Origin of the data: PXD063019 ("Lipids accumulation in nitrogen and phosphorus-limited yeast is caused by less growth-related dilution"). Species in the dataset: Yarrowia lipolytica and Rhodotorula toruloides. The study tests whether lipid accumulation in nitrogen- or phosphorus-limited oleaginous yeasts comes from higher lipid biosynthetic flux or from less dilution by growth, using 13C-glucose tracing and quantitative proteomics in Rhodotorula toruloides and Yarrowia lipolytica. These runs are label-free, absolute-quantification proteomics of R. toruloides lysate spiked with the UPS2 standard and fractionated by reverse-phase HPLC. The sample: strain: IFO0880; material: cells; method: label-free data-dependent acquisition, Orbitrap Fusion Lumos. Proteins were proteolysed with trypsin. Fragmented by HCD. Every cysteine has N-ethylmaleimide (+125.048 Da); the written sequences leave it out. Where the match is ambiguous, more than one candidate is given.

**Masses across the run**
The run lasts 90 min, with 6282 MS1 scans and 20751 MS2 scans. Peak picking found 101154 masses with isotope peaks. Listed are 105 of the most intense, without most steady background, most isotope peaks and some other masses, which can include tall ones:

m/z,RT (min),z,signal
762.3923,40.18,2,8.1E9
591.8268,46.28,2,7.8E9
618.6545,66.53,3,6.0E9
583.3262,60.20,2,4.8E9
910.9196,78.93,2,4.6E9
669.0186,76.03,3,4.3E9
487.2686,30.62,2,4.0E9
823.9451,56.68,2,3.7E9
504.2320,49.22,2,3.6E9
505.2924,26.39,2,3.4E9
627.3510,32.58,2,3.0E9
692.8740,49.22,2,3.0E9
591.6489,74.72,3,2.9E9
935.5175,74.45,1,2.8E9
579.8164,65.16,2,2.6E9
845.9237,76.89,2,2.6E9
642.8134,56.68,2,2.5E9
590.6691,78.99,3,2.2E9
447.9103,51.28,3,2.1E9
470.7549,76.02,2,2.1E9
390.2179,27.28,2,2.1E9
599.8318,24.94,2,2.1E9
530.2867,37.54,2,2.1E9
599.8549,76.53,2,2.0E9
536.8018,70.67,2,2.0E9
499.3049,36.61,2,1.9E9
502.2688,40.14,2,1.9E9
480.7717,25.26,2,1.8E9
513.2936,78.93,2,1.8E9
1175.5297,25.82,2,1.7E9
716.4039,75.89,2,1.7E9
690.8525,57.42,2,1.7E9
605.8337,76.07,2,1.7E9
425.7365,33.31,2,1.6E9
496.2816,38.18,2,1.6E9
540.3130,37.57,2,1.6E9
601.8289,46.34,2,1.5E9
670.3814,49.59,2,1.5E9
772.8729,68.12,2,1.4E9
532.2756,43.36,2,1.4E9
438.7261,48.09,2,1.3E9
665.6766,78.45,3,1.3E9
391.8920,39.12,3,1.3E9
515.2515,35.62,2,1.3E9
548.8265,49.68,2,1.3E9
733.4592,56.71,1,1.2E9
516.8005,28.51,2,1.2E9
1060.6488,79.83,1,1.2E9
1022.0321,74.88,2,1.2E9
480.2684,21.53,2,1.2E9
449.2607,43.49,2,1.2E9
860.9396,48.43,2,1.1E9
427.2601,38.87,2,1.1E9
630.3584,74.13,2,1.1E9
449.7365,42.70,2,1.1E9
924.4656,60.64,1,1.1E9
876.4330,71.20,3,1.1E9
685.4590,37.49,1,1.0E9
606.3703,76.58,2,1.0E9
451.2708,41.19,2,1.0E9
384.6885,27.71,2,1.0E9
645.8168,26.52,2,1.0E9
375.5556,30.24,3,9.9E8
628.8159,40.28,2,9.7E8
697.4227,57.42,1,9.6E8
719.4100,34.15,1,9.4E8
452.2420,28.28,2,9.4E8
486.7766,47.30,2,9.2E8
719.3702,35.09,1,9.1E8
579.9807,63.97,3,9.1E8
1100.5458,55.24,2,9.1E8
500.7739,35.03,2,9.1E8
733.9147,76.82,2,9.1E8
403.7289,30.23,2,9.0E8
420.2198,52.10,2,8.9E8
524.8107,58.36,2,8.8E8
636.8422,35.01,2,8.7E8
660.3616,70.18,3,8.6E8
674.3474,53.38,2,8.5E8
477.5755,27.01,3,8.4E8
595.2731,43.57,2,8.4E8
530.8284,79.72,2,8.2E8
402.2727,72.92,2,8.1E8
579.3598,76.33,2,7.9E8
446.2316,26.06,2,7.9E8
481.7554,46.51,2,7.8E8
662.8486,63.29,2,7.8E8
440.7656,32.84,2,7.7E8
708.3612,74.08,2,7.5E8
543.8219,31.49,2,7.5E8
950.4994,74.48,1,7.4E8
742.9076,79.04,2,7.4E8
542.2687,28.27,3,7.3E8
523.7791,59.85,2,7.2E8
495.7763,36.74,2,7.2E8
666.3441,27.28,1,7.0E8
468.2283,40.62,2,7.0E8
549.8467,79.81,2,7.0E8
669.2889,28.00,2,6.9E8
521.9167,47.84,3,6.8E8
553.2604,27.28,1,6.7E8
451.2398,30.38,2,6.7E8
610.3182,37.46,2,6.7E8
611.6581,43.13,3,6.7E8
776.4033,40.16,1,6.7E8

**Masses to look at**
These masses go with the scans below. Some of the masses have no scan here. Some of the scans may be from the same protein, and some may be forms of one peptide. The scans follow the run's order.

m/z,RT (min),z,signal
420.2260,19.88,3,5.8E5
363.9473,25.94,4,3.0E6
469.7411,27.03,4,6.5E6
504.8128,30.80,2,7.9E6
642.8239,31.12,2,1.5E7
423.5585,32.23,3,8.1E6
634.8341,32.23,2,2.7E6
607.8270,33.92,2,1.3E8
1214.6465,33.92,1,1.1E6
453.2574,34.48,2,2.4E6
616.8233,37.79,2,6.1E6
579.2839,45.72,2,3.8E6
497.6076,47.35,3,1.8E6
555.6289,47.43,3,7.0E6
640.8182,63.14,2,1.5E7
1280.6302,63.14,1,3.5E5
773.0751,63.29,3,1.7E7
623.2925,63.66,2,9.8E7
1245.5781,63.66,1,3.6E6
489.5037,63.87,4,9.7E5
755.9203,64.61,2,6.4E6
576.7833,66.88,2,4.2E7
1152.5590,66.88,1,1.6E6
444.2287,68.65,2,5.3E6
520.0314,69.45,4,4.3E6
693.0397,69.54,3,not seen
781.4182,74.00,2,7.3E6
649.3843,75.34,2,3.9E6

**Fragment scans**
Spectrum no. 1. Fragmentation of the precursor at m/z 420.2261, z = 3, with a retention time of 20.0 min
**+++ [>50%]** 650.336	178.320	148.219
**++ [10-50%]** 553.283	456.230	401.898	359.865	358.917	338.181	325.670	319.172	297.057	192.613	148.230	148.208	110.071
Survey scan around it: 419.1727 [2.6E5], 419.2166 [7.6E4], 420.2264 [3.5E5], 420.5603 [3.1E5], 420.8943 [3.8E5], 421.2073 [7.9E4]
Putative IDs:
1. TGLSHLPPHGSR [90%]
From: General transcription and DNA repair factor IIH (Rt10032_c21g6425, A0A511KPW6)
Peak assignments: [(319.172, "y3 +GSR"), (456.230, "y4 +H"), (553.283, "y5 +P"), (650.336, "y6 +P"), (325.670, "y6²⁺"), (338.181, "int LSH"), (110.071, "Imm-H")]

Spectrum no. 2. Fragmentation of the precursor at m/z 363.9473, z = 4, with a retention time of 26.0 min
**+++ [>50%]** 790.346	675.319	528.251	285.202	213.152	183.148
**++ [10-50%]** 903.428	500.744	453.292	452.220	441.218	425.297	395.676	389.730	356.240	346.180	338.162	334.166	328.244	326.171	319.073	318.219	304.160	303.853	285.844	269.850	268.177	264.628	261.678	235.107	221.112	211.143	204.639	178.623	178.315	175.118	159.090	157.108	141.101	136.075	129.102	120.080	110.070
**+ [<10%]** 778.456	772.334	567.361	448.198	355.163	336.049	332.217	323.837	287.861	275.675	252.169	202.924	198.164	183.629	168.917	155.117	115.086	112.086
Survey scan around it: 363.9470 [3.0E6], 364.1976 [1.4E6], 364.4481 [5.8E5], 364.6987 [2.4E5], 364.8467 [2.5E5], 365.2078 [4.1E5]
Putative IDs:
1. RKPAPLDFSHER [99%]
From: dual-specificity kinase (FGENESH: predicted gene_1.651, A0A0K3C8J3)
Peak assignments: [(175.118, "y1 +R"), (304.160, "y2 +E"), (441.218, "y3 +H"), (221.112, "y3²⁺"), (528.251, "y4 +S"), (264.628, "y4²⁺"), (675.319, "y5 +F"), (338.162, "y5²⁺"), (790.346, "y6 +D"), (395.676, "y6²⁺"), (903.428, "y7 +L"), (452.220, "y7²⁺"), (500.744, "y8²⁺ +P"), (334.166, "y8³⁺"), (285.202, "b2 +RK"), (453.292, "b4 +PA"), (275.675, "b5²⁺ +P"), (332.217, "b6²⁺ +L"), (778.456, "b7 +D"), (389.730, "b7²⁺"), (157.108, "y1-H2O"), (772.334, "y6-H2O"), (268.177, "b2-NH3"), (425.297, "a4"), (183.148, "int PL-CO"), (211.143, "int PL"), (235.107, "int FS"), (326.171, "int PLD"), (110.070, "Imm-H"), (112.086, "Imm-R-NH3"), (120.080, "Imm-F")]

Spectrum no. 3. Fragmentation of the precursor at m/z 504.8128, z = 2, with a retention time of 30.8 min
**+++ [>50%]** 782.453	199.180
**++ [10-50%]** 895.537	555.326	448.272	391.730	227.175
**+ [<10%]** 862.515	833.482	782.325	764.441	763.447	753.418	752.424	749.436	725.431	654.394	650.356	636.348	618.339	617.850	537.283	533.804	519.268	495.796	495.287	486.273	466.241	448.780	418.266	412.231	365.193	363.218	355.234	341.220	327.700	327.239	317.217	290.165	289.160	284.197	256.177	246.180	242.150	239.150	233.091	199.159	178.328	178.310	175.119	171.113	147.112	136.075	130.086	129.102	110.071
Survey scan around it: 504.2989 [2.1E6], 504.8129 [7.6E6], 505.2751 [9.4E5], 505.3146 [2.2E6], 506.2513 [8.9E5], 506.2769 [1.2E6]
Putative IDs:
1. LLKEAAHVK [60%]
From: a variant or close relative of BY PROTMAP: gi|472582732|gb|EMS20403.1| protein of heat shock protein Hsp70 family [Rhodosporidium toruloides NP11] gi|647401986|emb|CDR48293.1| RHTO0S17e00562g1_1 [Rhodosporidium toruloides] (FGENESH: predicted gene_13.127, A0A0K3CT81), if the peptide is right
Peak assignments: [(147.112, "y1 +K"), (246.180, "y2 +V"), (782.453, "y7"), (391.730, "y7²⁺"), (895.537, "y8 +L"), (448.272, "y8²⁺"), (227.175, "b2 +LL"), (763.447, "b7"), (862.515, "b8 +V"), (129.102, "y1-H2O"), (130.086, "y1-NH3"), (636.348, "y6-H2O"), (764.441, "y7-H2O"), (199.180, "a2"), (110.071, "Imm-H")]

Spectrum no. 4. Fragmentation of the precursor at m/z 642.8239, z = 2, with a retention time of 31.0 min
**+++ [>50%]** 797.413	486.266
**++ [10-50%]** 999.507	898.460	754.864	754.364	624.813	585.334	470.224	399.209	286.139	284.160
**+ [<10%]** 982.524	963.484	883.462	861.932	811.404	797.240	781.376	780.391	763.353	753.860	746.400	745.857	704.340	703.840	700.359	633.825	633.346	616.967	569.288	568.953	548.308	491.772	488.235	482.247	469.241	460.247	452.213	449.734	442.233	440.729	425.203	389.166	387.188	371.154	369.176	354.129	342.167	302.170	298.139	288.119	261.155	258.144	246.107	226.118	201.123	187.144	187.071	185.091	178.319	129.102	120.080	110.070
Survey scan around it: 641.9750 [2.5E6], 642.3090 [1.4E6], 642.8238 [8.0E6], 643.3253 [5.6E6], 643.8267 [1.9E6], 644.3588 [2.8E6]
Putative IDs:
1. ADVTTPDVPQNK [99%]
From: Lysine--tRNA ligase (FGENESH: predicted gene_2.35, A0A0K3C937)
Peak assignments: [(261.155, "y2 +NK"), (486.266, "y4 +PQ"), (585.334, "y5 +V"), (700.359, "y6 +D"), (797.413, "y7 +P"), (399.209, "y7²⁺"), (898.460, "y8 +T"), (449.734, "y8²⁺"), (999.507, "y9 +T"), (187.071, "b2 +AD"), (286.139, "b3 +V"), (387.188, "b4 +T"), (488.235, "b5 +T"), (129.102, "y1-H2O"), (469.241, "y4-NH3"), (342.167, "y6-NH3²⁺"), (780.391, "y7-NH3"), (440.729, "y8-H2O²⁺"), (369.176, "b4-H2O"), (470.224, "b5-H2O"), (781.376, "b8-H2O"), (258.144, "a3"), (633.825, "p-H2O²⁺"), (201.123, "int VT"), (226.118, "int PQ"), (284.160, "int VTT-H2O"), (302.170, "int VTT")]

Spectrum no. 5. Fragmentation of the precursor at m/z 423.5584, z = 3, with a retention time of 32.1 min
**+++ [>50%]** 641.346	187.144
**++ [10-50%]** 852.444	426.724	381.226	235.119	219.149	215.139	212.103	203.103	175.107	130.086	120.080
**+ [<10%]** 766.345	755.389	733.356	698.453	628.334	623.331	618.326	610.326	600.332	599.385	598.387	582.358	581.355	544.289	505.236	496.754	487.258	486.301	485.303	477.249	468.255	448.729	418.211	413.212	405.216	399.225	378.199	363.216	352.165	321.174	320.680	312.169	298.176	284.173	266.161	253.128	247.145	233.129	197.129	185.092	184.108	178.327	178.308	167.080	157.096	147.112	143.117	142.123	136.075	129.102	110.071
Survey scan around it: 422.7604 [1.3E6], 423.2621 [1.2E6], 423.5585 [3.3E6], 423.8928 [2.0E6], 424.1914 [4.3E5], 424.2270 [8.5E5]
Putative IDs:
1. TLTTPNPYPHK [99%]
From: Lysine--tRNA ligase (FGENESH: predicted gene_2.35, A0A0K3C937)
Peak assignments: [(147.112, "y1 +K"), (284.173, "y2 +H"), (381.226, "y3 +P"), (544.289, "y4 +Y"), (641.346, "y5 +P"), (321.174, "y5²⁺"), (755.389, "y6 +N"), (378.199, "y6²⁺"), (852.444, "y7 +P"), (426.724, "y7²⁺"), (477.249, "y8²⁺ +T"), (215.139, "b2 +TL"), (628.334, "b6"), (129.102, "y1-H2O"), (130.086, "y1-NH3"), (266.161, "y2-H2O"), (363.216, "y3-H2O"), (418.211, "y7-NH3²⁺"), (197.129, "b2-H2O"), (298.176, "b3-H2O"), (399.225, "b4-H2O"), (610.326, "b6-H2O"), (187.144, "a2"), (175.107, "int TT-CO"), (184.108, "int PN-CO"), (185.092, "int TT-H2O"), (203.103, "int TT"), (212.103, "int PN"), (235.119, "int PH"), (110.071, "Imm-H"), (136.075, "Imm-Y")]

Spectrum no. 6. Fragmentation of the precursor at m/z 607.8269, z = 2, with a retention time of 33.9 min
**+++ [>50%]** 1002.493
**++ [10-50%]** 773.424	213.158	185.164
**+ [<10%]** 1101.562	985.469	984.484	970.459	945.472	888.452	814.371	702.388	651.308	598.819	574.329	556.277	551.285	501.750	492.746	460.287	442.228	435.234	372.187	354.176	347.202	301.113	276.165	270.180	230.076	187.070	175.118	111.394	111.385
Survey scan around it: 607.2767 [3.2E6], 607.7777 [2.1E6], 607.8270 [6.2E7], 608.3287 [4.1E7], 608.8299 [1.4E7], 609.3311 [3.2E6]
Putative IDs:
1. LVGGDAQNLATR [99%]
From: BY PROTMAP: gi|472582732|gb|EMS20403.1| protein of heat shock protein Hsp70 family [Rhodosporidium toruloides NP11] gi|647401986|emb|CDR48293.1| RHTO0S17e00562g1_1 [Rhodosporidium toruloides] (FGENESH: predicted gene_13.127, A0A0K3CT81)
Peak assignments: [(175.118, "y1 +R"), (276.165, "y2 +T"), (347.202, "y3 +A"), (460.287, "y4 +L"), (574.329, "y5 +N"), (702.388, "y6 +Q"), (773.424, "y7 +A"), (888.452, "y8 +D"), (945.472, "y9 +G"), (1002.493, "y10 +G"), (501.750, "y10²⁺"), (1101.562, "y11 +V"), (551.285, "y11²⁺"), (213.158, "b2 +LV"), (270.180, "b3 +G"), (442.228, "b5 +GD"), (984.484, "y10-H2O"), (985.469, "y10-NH3"), (492.746, "y10-H2O²⁺"), (185.164, "a2"), (598.819, "p-H2O²⁺"), (187.070, "int DA"), (230.076, "int GGD")]
Likely co-fragmented peptide: GGEGVYTDPYR [z=2] - b4 301.113, y3 435.234, y5 651.308, y6 814.371, y8 970.459

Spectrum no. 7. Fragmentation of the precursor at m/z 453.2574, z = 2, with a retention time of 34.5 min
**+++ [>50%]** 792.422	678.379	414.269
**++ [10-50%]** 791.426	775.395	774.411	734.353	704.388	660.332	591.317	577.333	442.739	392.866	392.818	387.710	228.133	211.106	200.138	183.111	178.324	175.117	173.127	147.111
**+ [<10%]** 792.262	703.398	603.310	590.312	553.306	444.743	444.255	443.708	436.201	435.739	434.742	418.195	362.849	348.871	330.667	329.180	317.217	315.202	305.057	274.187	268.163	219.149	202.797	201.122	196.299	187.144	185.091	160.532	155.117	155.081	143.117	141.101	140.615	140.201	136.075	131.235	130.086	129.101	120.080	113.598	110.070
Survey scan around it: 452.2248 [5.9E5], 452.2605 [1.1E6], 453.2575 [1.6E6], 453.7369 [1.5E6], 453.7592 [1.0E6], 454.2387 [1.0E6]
Putative IDs:
1. INTYPGIK [99%]
From: chitin deacetylase (FGENESH: predicted gene_1.83, A0A0K3C6E6)
Peak assignments: [(147.111, "y1 +K"), (317.217, "y3 +GI"), (414.269, "y4 +P"), (577.333, "y5 +Y"), (678.379, "y6 +T"), (792.422, "y7 +N"), (228.133, "b2 +IN"), (329.180, "b3 +T"), (129.101, "y1-H2O"), (130.086, "y1-NH3"), (774.411, "y7-H2O"), (775.395, "y7-NH3"), (387.710, "y7-H2O²⁺"), (211.106, "b2-NH3"), (200.138, "a2"), (444.255, "p-H2O²⁺"), (444.743, "p-NH3²⁺"), (155.081, "int PG"), (268.163, "int PGI"), (136.075, "Imm-Y")]

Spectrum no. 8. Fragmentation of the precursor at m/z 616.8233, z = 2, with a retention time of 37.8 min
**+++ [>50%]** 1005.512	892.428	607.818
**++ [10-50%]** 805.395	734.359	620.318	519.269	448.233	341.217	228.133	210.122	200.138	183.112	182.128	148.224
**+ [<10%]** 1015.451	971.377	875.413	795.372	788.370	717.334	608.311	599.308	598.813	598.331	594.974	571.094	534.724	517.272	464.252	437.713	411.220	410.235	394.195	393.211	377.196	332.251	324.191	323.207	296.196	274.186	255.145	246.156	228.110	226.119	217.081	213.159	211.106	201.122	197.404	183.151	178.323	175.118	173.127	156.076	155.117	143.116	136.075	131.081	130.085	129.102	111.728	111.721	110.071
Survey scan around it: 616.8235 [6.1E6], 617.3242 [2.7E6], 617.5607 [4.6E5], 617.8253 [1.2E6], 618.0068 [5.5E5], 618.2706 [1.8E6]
Putative IDs:
1. QVLSANTAAMAR [99%]
From: BY PROTMAP: gi|472582732|gb|EMS20403.1| protein of heat shock protein Hsp70 family [Rhodosporidium toruloides NP11] gi|647401986|emb|CDR48293.1| RHTO0S17e00562g1_1 [Rhodosporidium toruloides] (FGENESH: predicted gene_13.127, A0A0K3CT81)
Peak assignments: [(175.118, "y1 +R"), (246.156, "y2 +A"), (377.196, "y3 +M"), (448.233, "y4 +A"), (519.269, "y5 +A"), (620.318, "y6 +T"), (734.359, "y7 +N"), (805.395, "y8 +A"), (892.428, "y9 +S"), (1005.512, "y10 +L"), (228.133, "b2 +QV"), (341.217, "b3 +L"), (717.334, "y7-NH3"), (788.370, "y8-NH3"), (394.195, "y8-H2O²⁺"), (437.713, "y9-H2O²⁺"), (210.122, "b2-H2O"), (211.106, "b2-NH3"), (323.207, "b3-H2O"), (324.191, "b3-NH3"), (410.235, "b4-H2O"), (411.220, "b4-NH3"), (200.138, "a2"), (607.818, "p-H2O²⁺"), (608.311, "p-NH3²⁺"), (173.127, "int LS-CO"), (183.112, "int LS-H2O"), (201.122, "int LS"), (213.159, "int VL")]

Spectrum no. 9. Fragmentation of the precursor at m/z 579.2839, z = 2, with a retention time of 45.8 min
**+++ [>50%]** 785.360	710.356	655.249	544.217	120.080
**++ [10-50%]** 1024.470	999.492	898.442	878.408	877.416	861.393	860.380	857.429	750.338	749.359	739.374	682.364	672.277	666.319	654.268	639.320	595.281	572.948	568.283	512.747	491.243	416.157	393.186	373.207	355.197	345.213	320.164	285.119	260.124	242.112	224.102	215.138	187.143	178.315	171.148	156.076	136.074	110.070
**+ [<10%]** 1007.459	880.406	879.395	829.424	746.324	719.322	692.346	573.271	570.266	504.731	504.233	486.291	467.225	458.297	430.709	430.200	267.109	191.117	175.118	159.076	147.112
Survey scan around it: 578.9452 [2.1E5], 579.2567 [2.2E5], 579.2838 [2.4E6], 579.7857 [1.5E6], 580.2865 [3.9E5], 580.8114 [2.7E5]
Putative IDs:
1. ASTLIQGAMEH [99%]
From: Uncharacterized protein (FGENESH: predicted gene_6.230, A0A0K3CFU9)
Peak assignments: [(156.076, "y1 +H"), (285.119, "y2 +E"), (416.157, "y3 +M"), (544.217, "y5 +GA"), (672.277, "y6 +Q"), (785.360, "y7 +I"), (393.186, "y7²⁺"), (898.442, "y8 +L"), (999.492, "y9 +T"), (159.076, "b2 +AS"), (260.124, "b3 +T"), (373.207, "b4 +L"), (486.291, "b5 +I"), (267.109, "y2-H2O"), (654.268, "y6-H2O"), (655.249, "y6-NH3"), (491.243, "y9-H2O²⁺"), (242.112, "b3-H2O"), (355.197, "b4-H2O"), (345.213, "a4"), (458.297, "a5"), (187.143, "int TL-CO"), (215.138, "int TL"), (110.070, "Imm-H")]

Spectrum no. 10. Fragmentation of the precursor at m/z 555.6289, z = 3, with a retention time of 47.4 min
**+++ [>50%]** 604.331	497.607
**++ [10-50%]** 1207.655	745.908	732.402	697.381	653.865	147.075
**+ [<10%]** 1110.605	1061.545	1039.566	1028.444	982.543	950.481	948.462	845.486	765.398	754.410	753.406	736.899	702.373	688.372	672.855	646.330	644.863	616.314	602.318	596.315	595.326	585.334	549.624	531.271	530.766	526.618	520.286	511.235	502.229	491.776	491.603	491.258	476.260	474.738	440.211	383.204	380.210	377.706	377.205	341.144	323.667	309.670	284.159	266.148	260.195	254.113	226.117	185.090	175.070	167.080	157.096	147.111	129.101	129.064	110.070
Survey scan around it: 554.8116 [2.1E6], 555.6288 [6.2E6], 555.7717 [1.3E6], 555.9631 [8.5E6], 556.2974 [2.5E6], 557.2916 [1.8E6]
Putative IDs:
1. SSPSVPAGHLFSTHLK [99%]
From: BY PROTMAP: gi|472582732|gb|EMS20403.1| protein of heat shock protein Hsp70 family [Rhodosporidium toruloides NP11] gi|647401986|emb|CDR48293.1| RHTO0S17e00562g1_1 [Rhodosporidium toruloides] (FGENESH: predicted gene_13.127, A0A0K3CT81)
Peak assignments: [(147.111, "y1 +K"), (260.195, "y2 +L"), (585.334, "y5 +STH"), (732.402, "y6 +F"), (845.486, "y7 +L"), (982.543, "y8 +H"), (491.776, "y8²⁺"), (1039.566, "y9 +G"), (520.286, "y9²⁺"), (1110.605, "y10 +A"), (1207.655, "y11 +P"), (604.331, "y11²⁺"), (653.865, "y12²⁺ +V"), (697.381, "y13²⁺ +S"), (745.908, "y14²⁺ +P"), (497.607, "y14³⁺"), (526.618, "y15³⁺ +S"), (175.070, "b2 +SS"), (129.101, "y1-H2O"), (595.326, "y11-H2O²⁺"), (644.863, "y12-H2O²⁺"), (688.372, "y13-H2O²⁺"), (736.899, "y14-H2O²⁺"), (254.113, "b3-H2O"), (341.144, "b4-H2O"), (440.211, "b5-H2O"), (147.075, "a2"), (549.624, "p-H2O³⁺"), (129.064, "int AG"), (157.096, "int SP-CO"), (167.080, "int SP-H2O"), (185.090, "int SP"), (226.117, "int PAG"), (266.148, "int PSV-H2O"), (284.159, "int PSV"), (476.260, "int PAGHL"), (110.070, "Imm-H")]

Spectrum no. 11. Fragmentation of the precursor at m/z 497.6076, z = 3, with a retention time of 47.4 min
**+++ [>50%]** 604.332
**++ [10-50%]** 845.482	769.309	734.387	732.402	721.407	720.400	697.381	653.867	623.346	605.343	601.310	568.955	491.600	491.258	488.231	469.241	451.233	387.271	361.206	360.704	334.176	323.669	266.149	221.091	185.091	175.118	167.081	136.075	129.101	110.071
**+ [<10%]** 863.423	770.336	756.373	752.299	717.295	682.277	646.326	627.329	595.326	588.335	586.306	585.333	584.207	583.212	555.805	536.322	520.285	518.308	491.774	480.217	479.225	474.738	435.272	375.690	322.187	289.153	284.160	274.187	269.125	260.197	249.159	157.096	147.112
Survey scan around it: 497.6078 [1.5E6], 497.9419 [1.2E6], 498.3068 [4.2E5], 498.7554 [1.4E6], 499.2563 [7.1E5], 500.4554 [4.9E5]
Relative to scan 10, this peptide measures about 174.06 Da lighter. Shared peaks include that scan's y5, y6, y7, y8²⁺, y9²⁺, y11²⁺, y12²⁺ and y13²⁺.
Putative IDs:
1. PSVPAGHLFSTHLK [99%]
From: BY PROTMAP: gi|472582732|gb|EMS20403.1| protein of heat shock protein Hsp70 family [Rhodosporidium toruloides NP11] gi|647401986|emb|CDR48293.1| RHTO0S17e00562g1_1 [Rhodosporidium toruloides] (FGENESH: predicted gene_13.127, A0A0K3CT81)
Peak assignments: [(147.112, "y1 +K"), (260.197, "y2 +L"), (585.333, "y5 +STH"), (732.402, "y6 +F"), (845.482, "y7 +L"), (491.774, "y8²⁺ +H"), (520.285, "y9²⁺ +G"), (555.805, "y10²⁺ +A"), (604.332, "y11²⁺ +P"), (653.867, "y12²⁺ +V"), (697.381, "y13²⁺ +S"), (185.091, "b2 +PS"), (284.160, "b3 +V"), (646.326, "b7"), (323.669, "b7²⁺"), (129.101, "y1-H2O"), (595.326, "y11-H2O²⁺"), (167.081, "b2-H2O"), (266.149, "b3-H2O"), (491.258, "b6-H2O"), (157.096, "a2"), (491.600, "p-H2O³⁺"), (110.071, "Imm-H")]

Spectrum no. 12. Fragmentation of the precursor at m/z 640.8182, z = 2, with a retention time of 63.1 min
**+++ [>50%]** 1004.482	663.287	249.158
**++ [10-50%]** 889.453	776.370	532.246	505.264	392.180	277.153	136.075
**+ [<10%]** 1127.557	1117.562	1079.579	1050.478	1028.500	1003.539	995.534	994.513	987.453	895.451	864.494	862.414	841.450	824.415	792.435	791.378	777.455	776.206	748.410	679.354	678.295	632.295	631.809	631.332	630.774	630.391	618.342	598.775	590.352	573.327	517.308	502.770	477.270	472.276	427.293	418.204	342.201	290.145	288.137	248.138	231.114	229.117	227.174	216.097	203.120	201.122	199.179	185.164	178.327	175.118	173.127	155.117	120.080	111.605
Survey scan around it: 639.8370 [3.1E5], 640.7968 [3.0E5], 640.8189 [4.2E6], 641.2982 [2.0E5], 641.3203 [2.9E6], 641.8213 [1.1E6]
Putative IDs:
1. YLDLIMNQDR [99%]
From: Lysine--tRNA ligase (FGENESH: predicted gene_2.35, A0A0K3C937)
Peak assignments: [(175.118, "y1 +R"), (290.145, "y2 +D"), (418.204, "y3 +Q"), (532.246, "y4 +N"), (663.287, "y5 +M"), (776.370, "y6 +I"), (889.453, "y7 +L"), (1004.482, "y8 +D"), (1117.562, "y9 +L"), (277.153, "b2 +YL"), (392.180, "b3 +D"), (505.264, "b4 +L"), (618.342, "b5 +I"), (987.453, "y8-NH3"), (249.158, "a2"), (477.270, "a4"), (590.352, "a5"), (631.809, "p-H2O²⁺"), (199.179, "int LI-CO"), (201.122, "int LD-CO"), (227.174, "int LI"), (229.117, "int LD"), (342.201, "int LDL"), (136.075, "Imm-Y")]

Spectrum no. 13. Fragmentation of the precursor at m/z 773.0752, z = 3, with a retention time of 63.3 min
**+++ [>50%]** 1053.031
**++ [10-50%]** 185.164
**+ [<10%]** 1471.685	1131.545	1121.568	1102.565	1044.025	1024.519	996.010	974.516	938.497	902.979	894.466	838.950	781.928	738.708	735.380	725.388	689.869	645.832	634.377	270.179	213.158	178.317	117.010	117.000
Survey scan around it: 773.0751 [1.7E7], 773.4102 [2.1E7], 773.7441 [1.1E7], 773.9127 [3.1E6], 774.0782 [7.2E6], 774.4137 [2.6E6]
Against scan 6, the neutral mass is about 1102.56 Da heavier. Shared peaks include that scan's b2 and b3. Moved by the same mass, divided by the ion's charge: that scan's y10²⁺ to 1053.031 (y20²⁺ here), y11²⁺ to 1102.565 (y21²⁺ here).
Putative IDs:
1. LVGGDAQNLATRFPQDTLSSVK [99%]
From: BY PROTMAP: gi|472582732|gb|EMS20403.1| protein of heat shock protein Hsp70 family [Rhodosporidium toruloides NP11] gi|647401986|emb|CDR48293.1| RHTO0S17e00562g1_1 [Rhodosporidium toruloides] (FGENESH: predicted gene_13.127, A0A0K3CT81)
Peak assignments: [(634.377, "y6"), (974.516, "y9 +PQD"), (1121.568, "y10 +F"), (689.869, "y12²⁺ +TR"), (725.388, "y13²⁺ +A"), (781.928, "y14²⁺ +L"), (838.950, "y15²⁺ +N"), (902.979, "y16²⁺ +Q"), (938.497, "y17²⁺ +A"), (996.010, "y18²⁺ +D"), (1024.519, "y19²⁺ +G"), (1053.031, "y20²⁺ +G"), (1102.565, "y21²⁺ +V"), (735.380, "y21³⁺"), (213.158, "b2 +LV"), (270.179, "b3 +G"), (894.466, "y16-NH3²⁺"), (1044.025, "y20-H2O²⁺"), (185.164, "a2")]

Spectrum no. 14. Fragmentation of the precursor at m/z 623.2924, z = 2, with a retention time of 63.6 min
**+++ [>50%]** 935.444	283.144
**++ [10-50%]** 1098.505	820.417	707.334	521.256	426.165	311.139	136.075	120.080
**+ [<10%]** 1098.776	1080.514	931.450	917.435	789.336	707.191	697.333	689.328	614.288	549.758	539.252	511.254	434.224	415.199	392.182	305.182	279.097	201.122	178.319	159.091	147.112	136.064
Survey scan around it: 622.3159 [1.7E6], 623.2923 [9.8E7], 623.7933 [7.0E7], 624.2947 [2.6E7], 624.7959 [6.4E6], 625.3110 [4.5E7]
Putative IDs:
1. FYDLWSEGTK [99%]
From: Lysine--tRNA ligase (FGENESH: predicted gene_2.35, A0A0K3C937)
Peak assignments: [(147.112, "y1 +K"), (305.182, "y3 +GT"), (434.224, "y4 +E"), (521.256, "y5 +S"), (707.334, "y6 +W"), (820.417, "y7 +L"), (935.444, "y8 +D"), (1098.505, "y9 +Y"), (549.758, "y9²⁺"), (311.139, "b2 +FY"), (426.165, "b3 +D"), (539.252, "b4 +L"), (689.328, "y6-H2O"), (917.435, "y8-H2O"), (283.144, "a2"), (511.254, "a4"), (614.288, "p-H2O²⁺"), (279.097, "int YD"), (392.182, "int YDL"), (415.199, "int DLW"), (120.080, "Imm-F"), (136.075, "Imm-Y"), (159.091, "Imm-W")]

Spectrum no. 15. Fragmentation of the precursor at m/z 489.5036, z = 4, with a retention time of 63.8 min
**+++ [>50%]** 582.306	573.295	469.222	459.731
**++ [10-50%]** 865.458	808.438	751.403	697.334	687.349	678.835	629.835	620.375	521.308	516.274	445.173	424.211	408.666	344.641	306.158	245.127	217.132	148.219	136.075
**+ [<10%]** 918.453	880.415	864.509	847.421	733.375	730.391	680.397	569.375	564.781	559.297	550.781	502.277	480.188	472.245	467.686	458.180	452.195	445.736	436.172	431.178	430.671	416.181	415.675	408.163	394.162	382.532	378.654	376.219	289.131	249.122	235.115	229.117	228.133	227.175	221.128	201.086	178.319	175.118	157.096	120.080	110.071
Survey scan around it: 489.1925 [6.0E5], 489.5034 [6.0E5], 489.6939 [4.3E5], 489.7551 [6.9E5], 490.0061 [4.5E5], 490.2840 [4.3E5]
Putative IDs:
1. PFITHHNALNLDLYMR [85%]
2. PFITHHNALNLDLFM[Oxidation]R [10%]
Different peptides fit this precursor.
From: Lysine--tRNA ligase (FGENESH: predicted gene_2.35, A0A0K3C937)
Peak assignments under the best match: [(175.118, "y1 +R"), (306.158, "y2 +M"), (469.222, "y3 +Y"), (235.115, "y3²⁺"), (582.306, "y4 +L"), (697.334, "y5 +D"), (245.127, "b2 +PF"), (733.375, "b6"), (847.421, "b7 +N"), (424.211, "b7²⁺"), (918.453, "b8 +A"), (459.731, "b8²⁺"), (516.274, "b9²⁺ +L"), (573.295, "b10²⁺ +N"), (382.532, "b10³⁺"), (629.835, "b11²⁺ +L"), (687.349, "b12²⁺ +D"), (289.131, "y2-NH3"), (452.195, "y3-NH3"), (564.781, "b10-NH3²⁺"), (678.835, "b12-NH3²⁺"), (217.132, "a2"), (228.133, "int LN"), (229.117, "int LD"), (110.071, "Imm-H"), (120.080, "Imm-F"), (136.075, "Imm-Y")]

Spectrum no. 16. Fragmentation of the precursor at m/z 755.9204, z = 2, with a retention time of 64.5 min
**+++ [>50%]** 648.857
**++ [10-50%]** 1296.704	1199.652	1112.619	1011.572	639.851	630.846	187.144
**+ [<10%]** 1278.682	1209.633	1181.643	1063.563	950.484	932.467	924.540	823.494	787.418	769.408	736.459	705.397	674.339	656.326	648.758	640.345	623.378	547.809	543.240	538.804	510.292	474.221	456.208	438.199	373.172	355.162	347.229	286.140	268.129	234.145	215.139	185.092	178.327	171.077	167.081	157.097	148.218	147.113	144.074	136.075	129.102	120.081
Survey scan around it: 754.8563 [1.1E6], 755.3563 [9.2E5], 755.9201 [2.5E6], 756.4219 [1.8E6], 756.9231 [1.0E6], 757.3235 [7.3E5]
Putative IDs:
1. TIPSTSTSLLYISK [99%]
From: histone acetyltransferase (AAT19DRAFT_11170, A0A2S9ZXG8)
Peak assignments: [(147.113, "y1 +K"), (234.145, "y2 +S"), (347.229, "y3 +I"), (510.292, "y4 +Y"), (623.378, "y5 +L"), (736.459, "y6 +L"), (823.494, "y7 +S"), (924.540, "y8 +T"), (1011.572, "y9 +S"), (1112.619, "y10 +T"), (1199.652, "y11 +S"), (1296.704, "y12 +P"), (648.857, "y12²⁺"), (705.397, "y13²⁺ +I"), (215.139, "b2 +TI"), (129.102, "y1-H2O"), (547.809, "y10-H2O²⁺"), (1181.643, "y11-H2O"), (1278.682, "y12-H2O"), (639.851, "y12-H2O²⁺"), (640.345, "y12-NH3²⁺"), (187.144, "a2"), (157.097, "int PS-CO"), (167.081, "int PS-H2O"), (185.092, "int PS"), (268.129, "int PST-H2O"), (286.140, "int PST"), (373.172, "int PSTS"), (474.221, "int PSTST"), (136.075, "Imm-Y")]

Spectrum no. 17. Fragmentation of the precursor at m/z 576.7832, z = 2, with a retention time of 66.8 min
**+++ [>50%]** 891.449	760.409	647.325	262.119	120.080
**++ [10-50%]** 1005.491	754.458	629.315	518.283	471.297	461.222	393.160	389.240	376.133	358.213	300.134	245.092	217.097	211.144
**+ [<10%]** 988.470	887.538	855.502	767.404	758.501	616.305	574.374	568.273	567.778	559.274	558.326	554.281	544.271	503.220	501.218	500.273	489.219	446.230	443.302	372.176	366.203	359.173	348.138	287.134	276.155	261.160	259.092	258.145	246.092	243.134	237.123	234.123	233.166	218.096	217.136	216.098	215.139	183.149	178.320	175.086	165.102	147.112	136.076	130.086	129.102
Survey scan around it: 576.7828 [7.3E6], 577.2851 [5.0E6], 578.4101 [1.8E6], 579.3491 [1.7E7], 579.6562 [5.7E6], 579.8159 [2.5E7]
Putative IDs:
1. FNMIEELEK [99%]
From: Lysine--tRNA ligase (FGENESH: predicted gene_2.35, A0A0K3C937)
Peak assignments: [(147.112, "y1 +K"), (276.155, "y2 +E"), (389.240, "y3 +L"), (518.283, "y4 +E"), (647.325, "y5 +E"), (760.409, "y6 +I"), (891.449, "y7 +M"), (446.230, "y7²⁺"), (1005.491, "y8 +N"), (262.119, "b2 +FN"), (393.160, "b3 +M"), (129.102, "y1-H2O"), (130.086, "y1-NH3"), (258.145, "y2-H2O"), (500.273, "y4-H2O"), (629.315, "y5-H2O"), (988.470, "y8-NH3"), (245.092, "b2-NH3"), (376.133, "b3-NH3"), (489.219, "b4-NH3"), (234.123, "a2"), (567.778, "p-H2O²⁺"), (568.273, "p-NH3²⁺"), (215.139, "int IE-CO"), (218.096, "int NM-CO"), (243.134, "int IE"), (246.092, "int NM"), (259.092, "int EE"), (359.173, "int NMI"), (372.176, "int IEE"), (501.218, "int EELE"), (503.220, "int MIEE"), (120.080, "Imm-F")]

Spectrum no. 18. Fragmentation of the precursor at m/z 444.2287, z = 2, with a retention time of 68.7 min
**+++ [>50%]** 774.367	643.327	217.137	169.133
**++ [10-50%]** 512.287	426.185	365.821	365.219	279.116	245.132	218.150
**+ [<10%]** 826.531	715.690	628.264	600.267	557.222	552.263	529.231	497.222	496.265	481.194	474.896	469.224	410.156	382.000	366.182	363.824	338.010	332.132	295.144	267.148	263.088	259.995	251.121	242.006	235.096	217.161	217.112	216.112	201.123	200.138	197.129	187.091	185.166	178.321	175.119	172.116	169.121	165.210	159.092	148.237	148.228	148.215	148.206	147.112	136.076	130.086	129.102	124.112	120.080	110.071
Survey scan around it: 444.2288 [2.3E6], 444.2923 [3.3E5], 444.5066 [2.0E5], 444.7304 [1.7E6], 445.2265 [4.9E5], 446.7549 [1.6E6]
Putative IDs:
1. LMMFFAK [50%]
2. IMMFFAK [50%]
These differ only by I and L, which have the same mass.
From: RHTO0S08e00496g1_1 (RHTO0S_08e00496g, A0A061B8Y1)
Peak assignments under the best match: [(147.112, "y1 +K"), (218.150, "y2 +A"), (365.219, "y3 +F"), (512.287, "y4 +F"), (643.327, "y5 +M"), (774.367, "y6 +M"), (245.132, "b2 +LM"), (129.102, "y1-H2O"), (130.086, "y1-NH3"), (200.138, "y2-H2O"), (201.123, "y2-NH3"), (217.137, "a2"), (235.096, "int MM-CO"), (251.121, "int MF-CO"), (263.088, "int MM"), (267.148, "int FF-CO"), (279.116, "int MF"), (295.144, "int FF"), (366.182, "int FFA"), (410.156, "int MMF"), (426.185, "int MFF"), (497.222, "int MFFA"), (557.222, "int MMFF"), (120.080, "Imm-F")]

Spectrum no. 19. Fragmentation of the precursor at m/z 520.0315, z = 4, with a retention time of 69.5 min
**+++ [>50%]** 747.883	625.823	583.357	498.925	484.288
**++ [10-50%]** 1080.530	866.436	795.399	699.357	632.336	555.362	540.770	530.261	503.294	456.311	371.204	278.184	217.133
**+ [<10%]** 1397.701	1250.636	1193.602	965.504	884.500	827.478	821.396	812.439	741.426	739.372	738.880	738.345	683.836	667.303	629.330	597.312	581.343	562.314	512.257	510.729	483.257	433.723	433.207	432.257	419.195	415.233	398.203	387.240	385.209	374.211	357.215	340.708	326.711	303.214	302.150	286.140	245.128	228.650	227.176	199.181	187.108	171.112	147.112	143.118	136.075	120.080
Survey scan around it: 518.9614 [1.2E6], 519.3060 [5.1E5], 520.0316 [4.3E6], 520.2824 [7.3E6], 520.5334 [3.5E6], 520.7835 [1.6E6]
Putative IDs:
1. VRDLVPFGIDVAYEAERK [99%]
From: BY PROTMAP: gi|472582732|gb|EMS20403.1| protein of heat shock protein Hsp70 family [Rhodosporidium toruloides NP11] gi|647401986|emb|CDR48293.1| RHTO0S17e00562g1_1 [Rhodosporidium toruloides] (FGENESH: predicted gene_13.127, A0A0K3CT81)
Peak assignments: [(147.112, "y1 +K"), (303.214, "y2 +R"), (432.257, "y3 +E"), (503.294, "y4 +A"), (632.336, "y5 +E"), (795.399, "y6 +Y"), (398.203, "y6²⁺"), (866.436, "y7 +A"), (433.723, "y7²⁺"), (965.504, "y8 +V"), (483.257, "y8²⁺"), (1080.530, "y9 +D"), (540.770, "y9²⁺"), (597.312, "y10²⁺ +I"), (1250.636, "y11 +G"), (625.823, "y11²⁺"), (1397.701, "y12 +F"), (699.357, "y12²⁺"), (747.883, "y13²⁺ +P"), (498.925, "y13³⁺"), (371.204, "b3 +VRD"), (484.288, "b4 +L"), (583.357, "b5 +V"), (340.708, "b6²⁺ +P"), (827.478, "b7 +F"), (884.500, "b8 +G"), (415.233, "y3-NH3"), (738.880, "y13-H2O²⁺"), (739.372, "y13-NH3²⁺"), (120.080, "b2-NH3²⁺"), (555.362, "a5"), (143.118, "int GI-CO"), (171.112, "int GI"), (217.133, "int PF-CO"), (245.128, "int PF"), (286.140, "int GID"), (302.150, "int PFG"), (385.209, "int GIDV"), (433.207, "int FGID"), (530.261, "int PFGID"), (629.330, "int PFGIDV"), (136.075, "Imm-Y")]

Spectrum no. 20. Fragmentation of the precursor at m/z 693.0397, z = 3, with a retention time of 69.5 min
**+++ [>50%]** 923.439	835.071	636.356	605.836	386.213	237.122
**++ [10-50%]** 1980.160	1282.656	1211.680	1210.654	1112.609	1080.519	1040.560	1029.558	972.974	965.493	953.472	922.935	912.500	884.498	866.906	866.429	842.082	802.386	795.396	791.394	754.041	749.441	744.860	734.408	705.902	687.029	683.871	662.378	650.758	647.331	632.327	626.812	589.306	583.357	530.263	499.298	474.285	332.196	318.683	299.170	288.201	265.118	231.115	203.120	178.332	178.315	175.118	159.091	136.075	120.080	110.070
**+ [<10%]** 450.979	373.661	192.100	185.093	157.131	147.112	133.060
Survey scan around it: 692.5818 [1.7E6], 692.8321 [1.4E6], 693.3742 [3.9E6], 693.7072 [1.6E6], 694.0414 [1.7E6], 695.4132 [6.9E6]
The same neutral mass as scan 19, at another charge and at about the same time. The peaks in common include that scan's b5, b8, y1, y5, y6, y7, y8 and y9.
Putative IDs:
1. VRDLVPFGIDVAYEAERK [90%]
From: BY PROTMAP: gi|472582732|gb|EMS20403.1| protein of heat shock protein Hsp70 family [Rhodosporidium toruloides NP11] gi|647401986|emb|CDR48293.1| RHTO0S17e00562g1_1 [Rhodosporidium toruloides] (FGENESH: predicted gene_13.127, A0A0K3CT81)
Peak assignments: [(147.112, "y1 +K"), (632.327, "y5"), (795.396, "y6 +Y"), (866.429, "y7 +A"), (965.493, "y8 +V"), (1080.519, "y9 +D"), (583.357, "b5"), (884.498, "b8 +PFG"), (499.298, "b9²⁺ +I"), (1112.609, "b10 +D"), (1211.680, "b11 +V"), (120.080, "b2-NH3²⁺"), (332.196, "b6-NH3²⁺"), (687.029, "p-H2O³⁺"), (530.263, "int PFGID"), (136.075, "Imm-Y")]

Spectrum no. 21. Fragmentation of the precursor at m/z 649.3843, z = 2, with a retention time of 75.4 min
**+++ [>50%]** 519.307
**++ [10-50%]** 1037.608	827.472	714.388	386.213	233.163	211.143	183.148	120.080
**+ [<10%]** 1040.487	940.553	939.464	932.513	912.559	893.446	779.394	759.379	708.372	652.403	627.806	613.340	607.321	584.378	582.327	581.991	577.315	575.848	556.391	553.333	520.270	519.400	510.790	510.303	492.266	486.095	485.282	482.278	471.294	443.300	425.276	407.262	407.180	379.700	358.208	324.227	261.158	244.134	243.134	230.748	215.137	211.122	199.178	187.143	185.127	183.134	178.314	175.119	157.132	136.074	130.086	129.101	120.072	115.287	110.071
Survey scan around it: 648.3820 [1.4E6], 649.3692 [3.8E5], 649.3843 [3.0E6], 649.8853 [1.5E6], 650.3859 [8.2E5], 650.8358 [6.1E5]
Putative IDs: none found

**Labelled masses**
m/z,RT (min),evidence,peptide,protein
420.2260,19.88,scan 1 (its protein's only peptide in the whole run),TGLSHLPPHGSR,General transcription and DNA repair factor IIH (A0A511KPW6) (rests on one peptide)
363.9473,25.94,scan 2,RKPAPLDFSHER,dual-specificity kinase (A0A0K3C8J3)
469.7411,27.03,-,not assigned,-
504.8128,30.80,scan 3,LLKEAAHVK (uncertain),"a variant or close relative of BY PROTMAP: gi|472582732|gb|EMS20403.1| protein of heat shock protein Hsp70 family [Rhodosporidium toruloides NP11] gi|647401986|emb|CDR48293.1| RHTO0S17e00562g1_1 [Rhodosporidium toruloides] (A0A0K3CT81), if the peptide is right"
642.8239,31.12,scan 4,ADVTTPDVPQNK,Lysine--tRNA ligase (A0A0K3C937)
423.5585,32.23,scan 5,TLTTPNPYPHK,Lysine--tRNA ligase (A0A0K3C937)
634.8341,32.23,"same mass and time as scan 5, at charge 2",TLTTPNPYPHK,Lysine--tRNA ligase (A0A0K3C937)
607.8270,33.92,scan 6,LVGGDAQNLATR,BY PROTMAP: gi|472582732|gb|EMS20403.1| protein of heat shock protein Hsp70 family [Rhodosporidium toruloides NP11] gi|647401986|emb|CDR48293.1| RHTO0S17e00562g1_1 [Rhodosporidium toruloides] (A0A0K3CT81)
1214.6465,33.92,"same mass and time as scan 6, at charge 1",LVGGDAQNLATR,BY PROTMAP: gi|472582732|gb|EMS20403.1| protein of heat shock protein Hsp70 family [Rhodosporidium toruloides NP11] gi|647401986|emb|CDR48293.1| RHTO0S17e00562g1_1 [Rhodosporidium toruloides] (A0A0K3CT81)
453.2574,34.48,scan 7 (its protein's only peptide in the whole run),INTYPGIK,chitin deacetylase (A0A0K3C6E6) (rests on one peptide)
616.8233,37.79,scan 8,QVLSANTAAMAR,BY PROTMAP: gi|472582732|gb|EMS20403.1| protein of heat shock protein Hsp70 family [Rhodosporidium toruloides NP11] gi|647401986|emb|CDR48293.1| RHTO0S17e00562g1_1 [Rhodosporidium toruloides] (A0A0K3CT81)
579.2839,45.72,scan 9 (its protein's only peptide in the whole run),ASTLIQGAMEH,Uncharacterized protein (A0A0K3CFU9) (rests on one peptide)
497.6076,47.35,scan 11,PSVPAGHLFSTHLK,BY PROTMAP: gi|472582732|gb|EMS20403.1| protein of heat shock protein Hsp70 family [Rhodosporidium toruloides NP11] gi|647401986|emb|CDR48293.1| RHTO0S17e00562g1_1 [Rhodosporidium toruloides] (A0A0K3CT81)
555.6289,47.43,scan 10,SSPSVPAGHLFSTHLK,BY PROTMAP: gi|472582732|gb|EMS20403.1| protein of heat shock protein Hsp70 family [Rhodosporidium toruloides NP11] gi|647401986|emb|CDR48293.1| RHTO0S17e00562g1_1 [Rhodosporidium toruloides] (A0A0K3CT81)
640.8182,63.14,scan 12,YLDLIMNQDR,Lysine--tRNA ligase (A0A0K3C937)
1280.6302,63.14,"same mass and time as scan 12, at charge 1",YLDLIMNQDR,Lysine--tRNA ligase (A0A0K3C937)
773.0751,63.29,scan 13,LVGGDAQNLATRFPQDTLSSVK,BY PROTMAP: gi|472582732|gb|EMS20403.1| protein of heat shock protein Hsp70 family [Rhodosporidium toruloides NP11] gi|647401986|emb|CDR48293.1| RHTO0S17e00562g1_1 [Rhodosporidium toruloides] (A0A0K3CT81)
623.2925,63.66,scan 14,FYDLWSEGTK,Lysine--tRNA ligase (A0A0K3C937)
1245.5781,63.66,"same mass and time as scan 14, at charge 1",FYDLWSEGTK,Lysine--tRNA ligase (A0A0K3C937)
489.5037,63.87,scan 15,PFITHHNALNLDLYMR,Lysine--tRNA ligase (A0A0K3C937)
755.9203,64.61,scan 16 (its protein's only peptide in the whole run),TIPSTSTSLLYISK,histone acetyltransferase (A0A2S9ZXG8) (rests on one peptide)
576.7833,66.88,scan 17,FNMIEELEK,Lysine--tRNA ligase (A0A0K3C937)
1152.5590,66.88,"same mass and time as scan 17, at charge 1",FNMIEELEK,Lysine--tRNA ligase (A0A0K3C937)
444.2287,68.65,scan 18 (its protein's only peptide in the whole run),LMMFFAK (I or L uncertain),RHTO0S08e00496g1_1 (A0A061B8Y1) (rests on one peptide)
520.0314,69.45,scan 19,VRDLVPFGIDVAYEAERK,BY PROTMAP: gi|472582732|gb|EMS20403.1| protein of heat shock protein Hsp70 family [Rhodosporidium toruloides NP11] gi|647401986|emb|CDR48293.1| RHTO0S17e00562g1_1 [Rhodosporidium toruloides] (A0A0K3CT81)
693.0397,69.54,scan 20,VRDLVPFGIDVAYEAERK,BY PROTMAP: gi|472582732|gb|EMS20403.1| protein of heat shock protein Hsp70 family [Rhodosporidium toruloides NP11] gi|647401986|emb|CDR48293.1| RHTO0S17e00562g1_1 [Rhodosporidium toruloides] (A0A0K3CT81)
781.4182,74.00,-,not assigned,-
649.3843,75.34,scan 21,not assigned,-

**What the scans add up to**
- Scans 4, 5, 12, 14, 15 and 17: 6 peptides of Lysine--tRNA ligase (FGENESH: predicted gene_2.35, A0A0K3C937). These scans cover residues 42-53, 141-151, 198-207, 285-294, 336-351 and 448-456 of its 653 residues.
- Scans 6, 8, 10, 11, 13, 19 and 20: 6 peptides of BY PROTMAP: gi|472582732|gb|EMS20403.1| protein of heat shock protein Hsp70 family [Rhodosporidium toruloides NP11] gi|647401986|emb|CDR48293.1| RHTO0S17e00562g1_1 [Rhodosporidium toruloides] (FGENESH: predicted gene_13.127, A0A0K3CT81). These scans cover residues 82-103, 326-337, 445-462 and 505-520 of its 891 residues. Scan 3 may belong here too.